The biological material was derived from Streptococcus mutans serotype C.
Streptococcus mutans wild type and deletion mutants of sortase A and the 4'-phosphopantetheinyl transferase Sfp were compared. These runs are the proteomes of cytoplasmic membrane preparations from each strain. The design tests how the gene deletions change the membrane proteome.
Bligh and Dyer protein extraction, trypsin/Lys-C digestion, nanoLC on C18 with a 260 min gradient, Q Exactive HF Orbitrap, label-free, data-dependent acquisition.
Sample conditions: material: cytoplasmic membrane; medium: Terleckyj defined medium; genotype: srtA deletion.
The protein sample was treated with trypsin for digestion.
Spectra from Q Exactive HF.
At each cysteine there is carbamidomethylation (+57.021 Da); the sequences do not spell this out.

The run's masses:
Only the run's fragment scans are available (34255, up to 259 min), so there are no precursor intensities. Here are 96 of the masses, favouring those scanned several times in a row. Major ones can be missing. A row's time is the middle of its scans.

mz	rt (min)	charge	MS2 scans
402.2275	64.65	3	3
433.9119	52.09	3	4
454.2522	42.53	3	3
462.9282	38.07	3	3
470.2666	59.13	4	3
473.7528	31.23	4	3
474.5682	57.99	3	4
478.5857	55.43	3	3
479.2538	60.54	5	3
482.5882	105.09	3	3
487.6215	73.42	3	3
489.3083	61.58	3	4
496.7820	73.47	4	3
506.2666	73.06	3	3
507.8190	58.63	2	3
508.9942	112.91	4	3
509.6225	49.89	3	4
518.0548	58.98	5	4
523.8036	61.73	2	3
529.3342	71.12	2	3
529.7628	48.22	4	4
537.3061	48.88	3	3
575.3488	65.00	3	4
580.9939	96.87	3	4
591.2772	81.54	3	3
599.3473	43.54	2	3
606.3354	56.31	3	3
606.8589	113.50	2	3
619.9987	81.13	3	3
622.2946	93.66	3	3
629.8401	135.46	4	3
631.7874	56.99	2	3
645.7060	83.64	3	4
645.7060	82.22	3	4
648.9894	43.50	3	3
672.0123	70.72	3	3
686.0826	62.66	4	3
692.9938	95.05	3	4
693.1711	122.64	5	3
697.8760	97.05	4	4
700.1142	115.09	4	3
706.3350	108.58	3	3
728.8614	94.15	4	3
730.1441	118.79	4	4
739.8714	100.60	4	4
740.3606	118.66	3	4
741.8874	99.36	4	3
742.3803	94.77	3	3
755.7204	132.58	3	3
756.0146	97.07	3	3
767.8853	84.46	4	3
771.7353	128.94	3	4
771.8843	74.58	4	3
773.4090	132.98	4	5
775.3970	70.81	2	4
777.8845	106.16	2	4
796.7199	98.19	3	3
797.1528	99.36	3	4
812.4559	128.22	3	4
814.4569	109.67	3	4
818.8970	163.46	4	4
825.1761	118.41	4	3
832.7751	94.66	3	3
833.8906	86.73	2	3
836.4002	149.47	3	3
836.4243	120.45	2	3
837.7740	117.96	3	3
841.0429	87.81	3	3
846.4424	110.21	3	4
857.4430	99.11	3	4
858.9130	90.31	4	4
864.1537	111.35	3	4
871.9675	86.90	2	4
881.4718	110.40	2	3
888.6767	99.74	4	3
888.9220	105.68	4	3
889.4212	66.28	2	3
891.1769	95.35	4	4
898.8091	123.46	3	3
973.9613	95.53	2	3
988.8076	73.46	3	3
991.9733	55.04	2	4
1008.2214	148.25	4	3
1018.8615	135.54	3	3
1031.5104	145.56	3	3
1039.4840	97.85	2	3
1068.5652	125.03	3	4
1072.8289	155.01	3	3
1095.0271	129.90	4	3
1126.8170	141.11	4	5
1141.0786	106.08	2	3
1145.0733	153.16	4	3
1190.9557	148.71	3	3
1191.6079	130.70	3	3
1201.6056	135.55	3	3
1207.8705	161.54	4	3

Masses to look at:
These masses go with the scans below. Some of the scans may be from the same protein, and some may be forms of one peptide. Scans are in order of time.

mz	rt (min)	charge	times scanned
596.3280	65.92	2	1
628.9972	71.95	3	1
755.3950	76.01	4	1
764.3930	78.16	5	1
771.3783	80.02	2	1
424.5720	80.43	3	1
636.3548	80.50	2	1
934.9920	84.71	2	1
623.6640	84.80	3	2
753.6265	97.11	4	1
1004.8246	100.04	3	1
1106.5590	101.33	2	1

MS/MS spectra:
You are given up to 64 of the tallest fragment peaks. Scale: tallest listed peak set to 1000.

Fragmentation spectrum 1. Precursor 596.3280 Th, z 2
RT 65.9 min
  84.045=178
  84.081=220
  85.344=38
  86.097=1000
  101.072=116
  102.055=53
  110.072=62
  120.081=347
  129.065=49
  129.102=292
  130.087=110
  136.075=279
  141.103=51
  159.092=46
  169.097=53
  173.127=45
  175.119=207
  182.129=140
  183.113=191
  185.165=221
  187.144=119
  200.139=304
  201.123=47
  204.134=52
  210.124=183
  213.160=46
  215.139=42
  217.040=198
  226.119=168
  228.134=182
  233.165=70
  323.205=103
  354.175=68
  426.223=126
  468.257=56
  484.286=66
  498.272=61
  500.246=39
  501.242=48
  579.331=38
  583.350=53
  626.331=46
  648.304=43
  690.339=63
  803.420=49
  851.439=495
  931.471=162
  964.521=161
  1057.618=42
Peak identities: 204.134 y2 | 498.272 y4 | 626.331 y5 | 851.439 y7 | 426.223 y7^2 | 964.521 y8 | 228.134 b2 | 129.102 y1-H2O | 130.087 y1-NH3 | 210.124 b2-H2O | 323.205 b3-H2O | 101.072 a1 | 200.139 a2 | 185.165 int(VI-CO) | 213.160 int(VI) | 226.119 int(PQ) | 354.175 int(PQQ) | 501.242 int(PQQF) | 84.045 Imm-Q-NH3 | 84.081 Imm-K-NH3 | 86.097 Imm-L/I | 120.081 Imm-F
Top hit: QVIPQQFFGK 99%
From: RNA methyltransferase (IGS65_000165, A0AAX1K2E2)

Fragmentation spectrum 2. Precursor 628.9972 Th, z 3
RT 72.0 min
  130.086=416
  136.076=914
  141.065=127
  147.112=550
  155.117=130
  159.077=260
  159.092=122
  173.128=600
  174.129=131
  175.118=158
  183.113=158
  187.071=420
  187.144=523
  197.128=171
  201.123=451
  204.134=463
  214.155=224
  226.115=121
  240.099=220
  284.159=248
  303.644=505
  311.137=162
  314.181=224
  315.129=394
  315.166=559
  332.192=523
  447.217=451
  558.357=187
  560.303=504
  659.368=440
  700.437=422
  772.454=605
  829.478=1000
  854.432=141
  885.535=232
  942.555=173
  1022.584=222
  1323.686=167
Peak identities: 147.112 y1 | 204.134 y2 | 332.192 y3 | 447.217 y4 | 560.303 y5 | 659.368 y6 | 772.454 y7 | 885.535 y8 | 1323.686 y12 | 201.123 b2 | 130.086 y1-NH3 | 314.181 y3-H2O | 315.166 y3-NH3 | 183.113 b2-H2O | 284.159 b3-H2O | 173.128 a2 | 159.077 int(DA-CO) | 187.071 int(DA)
Top hit: ISTIM[Oxidation]DADHILVLDQGK 99%
From: ABC transporter, ATP-binding protein (SMU_922, Q8DUK5)

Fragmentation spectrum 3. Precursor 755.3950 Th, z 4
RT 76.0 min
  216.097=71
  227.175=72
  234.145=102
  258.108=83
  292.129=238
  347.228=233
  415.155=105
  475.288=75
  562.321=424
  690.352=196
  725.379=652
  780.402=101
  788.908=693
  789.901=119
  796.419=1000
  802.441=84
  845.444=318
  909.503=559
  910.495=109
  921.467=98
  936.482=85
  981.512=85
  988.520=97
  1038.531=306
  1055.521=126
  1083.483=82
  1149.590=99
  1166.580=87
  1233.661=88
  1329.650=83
Peak identities: 234.145 y2 | 347.228 y3 | 475.288 y4 | 562.321 y5 | 725.379 y6 | 796.419 y7 | 909.503 y8 | 1038.531 y9 | 1329.650 y11 | 936.482 b9 | 788.908 b15^2 | 845.444 b16^2 | 1055.521 b19^2 | 1149.590 y10-NH3 | 780.402 b15-NH3^2 | 216.097 int(SQ) | 227.175 int(LL) | 258.108 int(QE) | 292.129 int(YQ) | 415.155 int(ANND)
Top hit: VVGQGTHKELLANNDIYQEIAYSQLSK 90%
From: ABC transporter, ATP-binding protein (SMU_922, Q8DUK5)

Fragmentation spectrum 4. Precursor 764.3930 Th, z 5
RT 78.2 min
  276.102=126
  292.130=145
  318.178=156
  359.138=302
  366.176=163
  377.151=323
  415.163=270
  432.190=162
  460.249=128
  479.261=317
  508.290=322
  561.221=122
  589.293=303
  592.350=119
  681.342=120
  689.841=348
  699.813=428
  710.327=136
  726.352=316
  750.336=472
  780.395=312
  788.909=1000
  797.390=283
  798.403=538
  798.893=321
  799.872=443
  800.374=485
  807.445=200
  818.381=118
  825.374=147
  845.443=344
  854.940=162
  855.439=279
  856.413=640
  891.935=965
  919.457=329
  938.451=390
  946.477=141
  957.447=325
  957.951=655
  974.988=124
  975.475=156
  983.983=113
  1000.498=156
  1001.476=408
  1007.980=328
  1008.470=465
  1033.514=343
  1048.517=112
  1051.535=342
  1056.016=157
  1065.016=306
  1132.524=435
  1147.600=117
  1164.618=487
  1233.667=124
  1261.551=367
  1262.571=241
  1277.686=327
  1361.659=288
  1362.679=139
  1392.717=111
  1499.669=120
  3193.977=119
Relative to scan 3, this peptide measures about 799.38 Da heavier. Shared peaks include that scan's b15^2 and b16^2. Moved by the same mass: scan 3's y2 to 1033.514 (y9 here).
Peak identities: 318.178 y3 | 818.381 y7 | 946.477 y8 | 1033.514 y9 | 681.342 y12^2 | 798.403 y14^2 | 854.940 y15^2 | 919.457 y16^2 | 1065.016 y18^2 | 807.445 b8 | 788.909 b15^2 | 845.443 b16^2 | 1147.600 b21^2 | 800.374 y7-H2O | 974.988 y17-NH3^2 | 1056.016 y18-H2O^2 | 780.395 b15-NH3^2 | 508.290 int(HKEL) | 855.439 y15^2 13C
Top hit: VVGQGTHKELLANNDIYQEIAYSQLSKEELENGK 90%
From: ABC transporter, ATP-binding protein (SMU_922, Q8DUK5)

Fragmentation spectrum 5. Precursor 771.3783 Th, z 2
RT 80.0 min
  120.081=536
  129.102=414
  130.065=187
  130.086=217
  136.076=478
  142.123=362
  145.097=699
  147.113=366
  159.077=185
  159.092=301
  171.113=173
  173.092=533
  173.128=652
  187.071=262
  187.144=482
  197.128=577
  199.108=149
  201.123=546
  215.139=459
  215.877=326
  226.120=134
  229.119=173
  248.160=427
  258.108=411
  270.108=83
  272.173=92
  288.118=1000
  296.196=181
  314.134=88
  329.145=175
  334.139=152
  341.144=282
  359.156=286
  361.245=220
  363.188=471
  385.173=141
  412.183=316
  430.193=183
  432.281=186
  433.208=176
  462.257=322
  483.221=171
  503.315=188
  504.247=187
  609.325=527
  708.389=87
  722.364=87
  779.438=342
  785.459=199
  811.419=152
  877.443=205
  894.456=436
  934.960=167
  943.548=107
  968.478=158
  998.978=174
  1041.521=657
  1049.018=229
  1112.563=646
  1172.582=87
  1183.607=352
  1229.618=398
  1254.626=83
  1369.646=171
Peak identities: 147.113 y1 | 363.188 y3 | 462.257 y4 | 609.325 y5 | 708.389 y6 | 779.438 y7 | 894.456 y8 | 1041.521 y9 | 1112.563 y10 | 1183.607 y11 | 1254.626 y12 | 1369.646 y13 | 173.092 b2 | 288.118 b3 | 359.156 b4 | 430.193 b5 | 129.102 y1-H2O | 130.086 y1-NH3 | 877.443 y8-NH3 | 270.108 b3-H2O | 341.144 b4-H2O | 412.183 b5-H2O | 483.221 b6-H2O | 145.097 a2 | 159.077 int(AD-CO) | 171.113 int(AV) | 187.071 int(AD) | 258.108 int(ADA) | 329.145 int(ADAA) | 334.139 int(AFD) | 433.208 int(FDAV) | 120.081 Imm-F
Top hit: TADAAAFDAVFVSEK 99%
From: RNA methyltransferase (IGS65_000165, A0AAX1K2E2)

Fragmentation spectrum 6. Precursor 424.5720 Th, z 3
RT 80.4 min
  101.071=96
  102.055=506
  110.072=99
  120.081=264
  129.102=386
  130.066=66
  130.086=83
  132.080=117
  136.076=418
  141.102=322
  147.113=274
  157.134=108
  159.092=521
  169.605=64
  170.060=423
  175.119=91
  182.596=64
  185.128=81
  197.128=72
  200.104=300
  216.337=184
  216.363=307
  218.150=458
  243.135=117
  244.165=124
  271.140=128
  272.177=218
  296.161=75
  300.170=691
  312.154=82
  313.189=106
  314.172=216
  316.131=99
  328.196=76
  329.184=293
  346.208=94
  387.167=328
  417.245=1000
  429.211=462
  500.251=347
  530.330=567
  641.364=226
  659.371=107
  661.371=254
Peak identities: 147.113 y1 | 218.150 y2 | 346.208 y3 | 417.245 y4 | 530.330 y5 | 659.371 y6 | 300.170 b2 | 429.211 b3 | 500.251 b4 | 129.102 y1-H2O | 130.086 y1-NH3 | 328.196 y3-H2O | 329.184 y3-NH3 | 641.364 y6-H2O | 272.177 a2 | 157.134 int(AL-CO) | 185.128 int(AL) | 200.104 int(AQ) | 243.135 int(LE) | 271.140 int(AQA) | 296.161 int(EAL-H2O) | 313.189 int(LAQ) | 314.172 int(EAL) | 316.131 int(WE) | 387.167 int(WEA) | 101.071 Imm-Q | 102.055 Imm-E | 159.092 Imm-W
Top hit: IWEALELAQAK 99%
From: ABC transporter, ATP-binding protein (SMU_922, Q8DUK5)

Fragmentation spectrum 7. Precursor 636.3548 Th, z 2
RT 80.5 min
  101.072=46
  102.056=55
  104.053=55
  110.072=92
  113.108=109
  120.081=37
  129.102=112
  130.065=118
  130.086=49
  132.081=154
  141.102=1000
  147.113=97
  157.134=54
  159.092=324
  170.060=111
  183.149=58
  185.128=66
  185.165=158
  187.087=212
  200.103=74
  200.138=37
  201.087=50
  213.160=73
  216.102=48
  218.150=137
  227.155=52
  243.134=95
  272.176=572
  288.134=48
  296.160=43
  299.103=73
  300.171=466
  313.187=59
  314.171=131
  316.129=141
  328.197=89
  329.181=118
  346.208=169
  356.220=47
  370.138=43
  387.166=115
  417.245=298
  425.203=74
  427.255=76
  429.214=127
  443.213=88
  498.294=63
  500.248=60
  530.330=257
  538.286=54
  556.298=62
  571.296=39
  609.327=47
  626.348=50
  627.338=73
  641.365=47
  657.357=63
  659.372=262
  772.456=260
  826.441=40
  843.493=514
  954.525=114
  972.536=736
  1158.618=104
The same neutral mass as scan 6, in a different charge state and at about the same time. The peaks in common include that scan's b3, b4, y1, y2, y3, y4, y5 and y6.
Peak identities: 147.113 y1 | 218.150 y2 | 346.208 y3 | 417.245 y4 | 530.330 y5 | 659.372 y6 | 772.456 y7 | 843.493 y8 | 972.536 y9 | 1158.618 y10 | 300.171 b2 | 429.214 b3 | 500.248 b4 | 129.102 y1-H2O | 130.086 y1-NH3 | 200.138 y2-H2O | 328.197 y3-H2O | 329.181 y3-NH3 | 641.365 y6-H2O | 954.525 y9-H2O | 571.296 y10-NH3^2 | 272.176 a2 | 157.134 int(AL-CO) | 185.128 int(AL) | 200.103 int(AQ) | 201.087 int(EA) | 243.134 int(LE) | 288.134 int(WE-CO) | 296.160 int(EAL-H2O) | 313.187 int(LAQ) | 314.171 int(EAL) | 316.129 int(WE) | 356.220 int(LEL) | 387.166 int(WEA) | 427.255 int(ALEL) | 443.213 int(EALE) | 101.072 Imm-Q | 102.056 Imm-E | 159.092 Imm-W
Top hit: IWEALELAQAK 99%
From: ABC transporter, ATP-binding protein (SMU_922, Q8DUK5)

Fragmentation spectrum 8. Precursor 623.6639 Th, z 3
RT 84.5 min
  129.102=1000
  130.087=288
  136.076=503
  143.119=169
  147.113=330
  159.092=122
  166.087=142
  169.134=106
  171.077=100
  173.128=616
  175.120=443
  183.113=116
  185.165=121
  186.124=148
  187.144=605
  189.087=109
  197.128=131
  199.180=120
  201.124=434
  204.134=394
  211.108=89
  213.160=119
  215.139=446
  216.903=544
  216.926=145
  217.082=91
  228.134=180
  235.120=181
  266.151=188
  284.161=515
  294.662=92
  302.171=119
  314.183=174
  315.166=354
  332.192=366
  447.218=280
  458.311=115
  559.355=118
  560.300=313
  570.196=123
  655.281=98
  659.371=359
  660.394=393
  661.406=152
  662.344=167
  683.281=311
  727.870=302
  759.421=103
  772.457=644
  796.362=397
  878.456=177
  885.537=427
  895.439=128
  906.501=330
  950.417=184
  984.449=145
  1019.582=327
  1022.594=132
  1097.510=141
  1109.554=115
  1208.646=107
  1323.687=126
Compared with scan 2, the neutral mass is about 16.00 Da lighter. Shared peaks include that scan's y2, y3, y4, y5, y6, y7, y8 and y12.
Peak identities: 147.113 y1 | 204.134 y2 | 332.192 y3 | 447.218 y4 | 560.300 y5 | 659.371 y6 | 772.457 y7 | 885.537 y8 | 1022.594 y9 | 1208.646 y11 | 1323.687 y12 | 662.344 y12^2 | 727.870 y13^2 | 878.456 y16^2 | 201.124 b2 | 302.171 b3 | 984.449 b9 | 1097.510 b10 | 129.102 y1-H2O | 130.087 y1-NH3 | 186.124 y2-H2O | 314.183 y3-H2O | 315.166 y3-NH3 | 183.113 b2-H2O | 284.161 b3-H2O | 173.128 a2 | 171.077 int(ST-H2O) | 185.165 int(LV-CO) | 187.144 int(TI-CO) | 189.087 int(ST) | 197.128 int(TI-H2O) | 213.160 int(LV) | 215.139 int(TI)
Top hit: ISTIMDADHILVLDQGK 99%
From: ABC transporter, ATP-binding protein (SMU_922, Q8DUK5)

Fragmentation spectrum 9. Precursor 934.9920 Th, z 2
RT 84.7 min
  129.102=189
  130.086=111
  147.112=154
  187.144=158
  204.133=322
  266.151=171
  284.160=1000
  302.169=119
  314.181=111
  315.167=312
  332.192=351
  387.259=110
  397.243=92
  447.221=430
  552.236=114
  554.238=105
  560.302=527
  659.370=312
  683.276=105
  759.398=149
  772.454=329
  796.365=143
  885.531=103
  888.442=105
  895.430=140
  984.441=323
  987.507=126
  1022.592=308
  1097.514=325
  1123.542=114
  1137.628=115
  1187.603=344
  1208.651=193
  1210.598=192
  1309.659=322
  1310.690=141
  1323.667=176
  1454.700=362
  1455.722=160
Same neutral mass as scan 8, at another charge and at about the same time. The peaks in common include that scan's y4, y5, y6, y7, y8, y9, y11 and y12.
Peak identities: 147.112 y1 | 204.133 y2 | 332.192 y3 | 447.221 y4 | 560.302 y5 | 659.370 y6 | 772.454 y7 | 885.531 y8 | 1022.592 y9 | 1137.628 y10 | 1208.651 y11 | 1323.667 y12 | 302.169 b3 | 984.441 b9 | 1097.514 b10 | 1210.598 b11 | 1309.659 b12 | 129.102 y1-H2O | 130.086 y1-NH3 | 314.181 y3-H2O | 315.167 y3-NH3 | 284.160 b3-H2O | 397.243 b4-H2O
Top hit: ISTIMDADHILVLDQGK 99%
From: ABC transporter, ATP-binding protein (SMU_922, Q8DUK5)

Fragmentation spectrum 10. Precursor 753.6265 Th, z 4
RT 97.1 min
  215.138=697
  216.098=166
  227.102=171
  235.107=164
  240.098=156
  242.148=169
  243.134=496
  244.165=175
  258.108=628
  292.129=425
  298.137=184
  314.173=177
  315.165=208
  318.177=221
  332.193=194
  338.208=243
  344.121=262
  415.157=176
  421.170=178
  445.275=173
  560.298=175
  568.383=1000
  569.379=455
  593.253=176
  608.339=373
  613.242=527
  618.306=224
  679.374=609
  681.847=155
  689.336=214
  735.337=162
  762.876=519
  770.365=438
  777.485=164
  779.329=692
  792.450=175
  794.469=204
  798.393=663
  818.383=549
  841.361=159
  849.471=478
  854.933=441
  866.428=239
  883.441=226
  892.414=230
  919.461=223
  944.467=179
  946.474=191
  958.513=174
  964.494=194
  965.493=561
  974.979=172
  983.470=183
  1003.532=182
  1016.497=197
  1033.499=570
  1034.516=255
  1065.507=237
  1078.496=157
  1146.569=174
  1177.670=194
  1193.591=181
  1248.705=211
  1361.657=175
Compared with scan 4, the neutral mass is about 806.45 Da lighter. The peaks in common include that scan's y3, y7, y8, y9, y14^2, y15^2 and y16^2.
Peak identities: 318.177 y3 | 560.298 y5 | 689.336 y6 | 818.383 y7 | 946.474 y8 | 1033.499 y9 | 1146.569 y10 | 1361.657 y12 | 762.876 y13^2 | 798.393 y14^2 | 854.933 y15^2 | 919.461 y16^2 | 983.470 y17^2 | 243.134 b2 | 770.365 b7 | 883.441 b8 | 1016.497 y9-NH3 | 974.979 y17-NH3^2 | 338.208 b3-H2O | 866.428 b8-NH3 | 215.138 a2 | 415.157 int(ANND) | 421.170 int(YQE)
Top hit: ELLANNDIYQEIAYSQLSKEELENGK 99%
From: ABC transporter, ATP-binding protein (SMU_922, Q8DUK5)
Likely interfering peptide: KNILVPEAAEDLDGLAYLQGK/3 at m/z 753.07, with 332.193 y3 | 445.275 y4 | 608.339 y5 | 679.374 y6 | 792.450 y7 | 794.469 b7 | 849.471 y8

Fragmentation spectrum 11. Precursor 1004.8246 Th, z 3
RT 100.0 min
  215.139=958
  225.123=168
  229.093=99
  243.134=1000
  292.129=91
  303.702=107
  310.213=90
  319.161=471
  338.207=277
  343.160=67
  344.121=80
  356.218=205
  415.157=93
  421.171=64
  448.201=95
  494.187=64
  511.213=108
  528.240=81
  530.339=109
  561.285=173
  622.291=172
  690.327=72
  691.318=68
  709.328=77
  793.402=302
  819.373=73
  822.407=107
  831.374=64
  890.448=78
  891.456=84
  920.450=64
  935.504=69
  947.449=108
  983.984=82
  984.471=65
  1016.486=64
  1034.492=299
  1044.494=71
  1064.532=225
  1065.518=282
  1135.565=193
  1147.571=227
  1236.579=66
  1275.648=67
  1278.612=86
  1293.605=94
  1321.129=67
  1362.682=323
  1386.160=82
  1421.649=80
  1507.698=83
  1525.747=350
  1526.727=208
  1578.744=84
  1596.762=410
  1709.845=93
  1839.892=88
Relative to scan 10, this peptide measures about 0.98 Da heavier. Shared peaks include scan 10's b2. Shifted by that mass: scan 10's y3 to 319.161, y5 to 561.285, y6 to 690.327, y7 to 819.373, y8 to 947.449.
Peak identities: 319.161 y3 | 448.201 y4 | 561.285 y5 | 690.327 y6 | 819.373 y7 | 947.449 y8 | 1034.492 y9 | 1147.571 y10 | 1275.648 y11 | 1362.682 y12 | 1525.747 y13 | 1596.762 y14 | 1709.845 y15 | 983.984 y17^2 | 1065.518 y18^2 | 1236.579 y21^2 | 1293.605 y22^2 | 243.134 b2 | 356.218 b3 | 1016.486 y9-H2O | 1507.698 y13-H2O | 1578.744 y14-H2O | 225.123 b2-H2O | 338.207 b3-H2O | 215.139 a2 | 229.093 int(NN) | 292.129 int(YQ) | 343.160 int(NDI) | 344.121 int(NND) | 415.157 int(ANND) | 421.171 int(YQE)
Top hit: ELLANNDIYQEIAYSQLSKEELEN[Deamidated]GK 95%
From: ABC transporter, ATP-binding protein (SMU_922, Q8DUK5)

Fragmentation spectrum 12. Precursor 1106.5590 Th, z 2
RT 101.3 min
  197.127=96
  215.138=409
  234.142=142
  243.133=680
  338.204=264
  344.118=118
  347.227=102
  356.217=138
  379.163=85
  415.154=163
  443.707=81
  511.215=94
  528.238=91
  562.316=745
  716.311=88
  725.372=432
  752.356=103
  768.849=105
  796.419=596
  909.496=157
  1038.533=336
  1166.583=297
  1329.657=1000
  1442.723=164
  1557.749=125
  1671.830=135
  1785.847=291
Compared with scan 3, the neutral mass is about 806.45 Da lighter. Shared peaks include that scan's y2, y3, y5, y6, y7, y8, y9 and y11.
Peak identities: 234.142 y2 | 347.227 y3 | 562.316 y5 | 725.372 y6 | 796.419 y7 | 909.496 y8 | 1038.533 y9 | 1166.583 y10 | 1329.657 y11 | 1442.723 y12 | 1557.749 y13 | 1671.830 y14 | 1785.847 y15 | 243.133 b2 | 356.217 b3 | 338.204 b3-H2O | 752.356 b7-H2O | 215.138 a2 | 344.118 int(NND) | 415.154 int(ANND)
Top hit: ELLANNDIYQEIAYSQLSK 99%
From: ABC transporter, ATP-binding protein (SMU_922, Q8DUK5)

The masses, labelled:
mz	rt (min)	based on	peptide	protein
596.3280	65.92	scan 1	QVIPQQFFGK	RNA methyltransferase (A0AAX1K2E2)
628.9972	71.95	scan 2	ISTIM[Oxidation]DADHILVLDQGK	ABC transporter, ATP-binding protein (Q8DUK5)
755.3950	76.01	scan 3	VVGQGTHKELLANNDIYQEIAYSQLSK	ABC transporter, ATP-binding protein (Q8DUK5)
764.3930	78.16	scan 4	VVGQGTHKELLANNDIYQEIAYSQLSKEELENGK	ABC transporter, ATP-binding protein (Q8DUK5)
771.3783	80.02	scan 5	TADAAAFDAVFVSEK	RNA methyltransferase (A0AAX1K2E2)
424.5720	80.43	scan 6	IWEALELAQAK	ABC transporter, ATP-binding protein (Q8DUK5)
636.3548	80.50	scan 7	IWEALELAQAK	ABC transporter, ATP-binding protein (Q8DUK5)
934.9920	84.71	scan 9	ISTIMDADHILVLDQGK	ABC transporter, ATP-binding protein (Q8DUK5)
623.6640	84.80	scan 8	ISTIMDADHILVLDQGK	ABC transporter, ATP-binding protein (Q8DUK5)
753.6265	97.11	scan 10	ELLANNDIYQEIAYSQLSKEELENGK	ABC transporter, ATP-binding protein (Q8DUK5)
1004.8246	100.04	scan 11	ELLANNDIYQEIAYSQLSKEELEN[Deamidated]GK	ABC transporter, ATP-binding protein (Q8DUK5)
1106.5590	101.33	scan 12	ELLANNDIYQEIAYSQLSK	ABC transporter, ATP-binding protein (Q8DUK5)

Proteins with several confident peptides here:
- Scans 1 and 5: 2 peptides of RNA methyltransferase (IGS65_000165, A0AAX1K2E2). These scans cover residues 94-103 and 122-136 of its 246 residues.
- Scans 2, 3, 4, 6, 7, 8, 9, 10, 11 and 12: 6 peptides of ABC transporter, ATP-binding protein (SMU_922, Q8DUK5). These scans cover residues 461-471 and 550-600 of its 600 residues.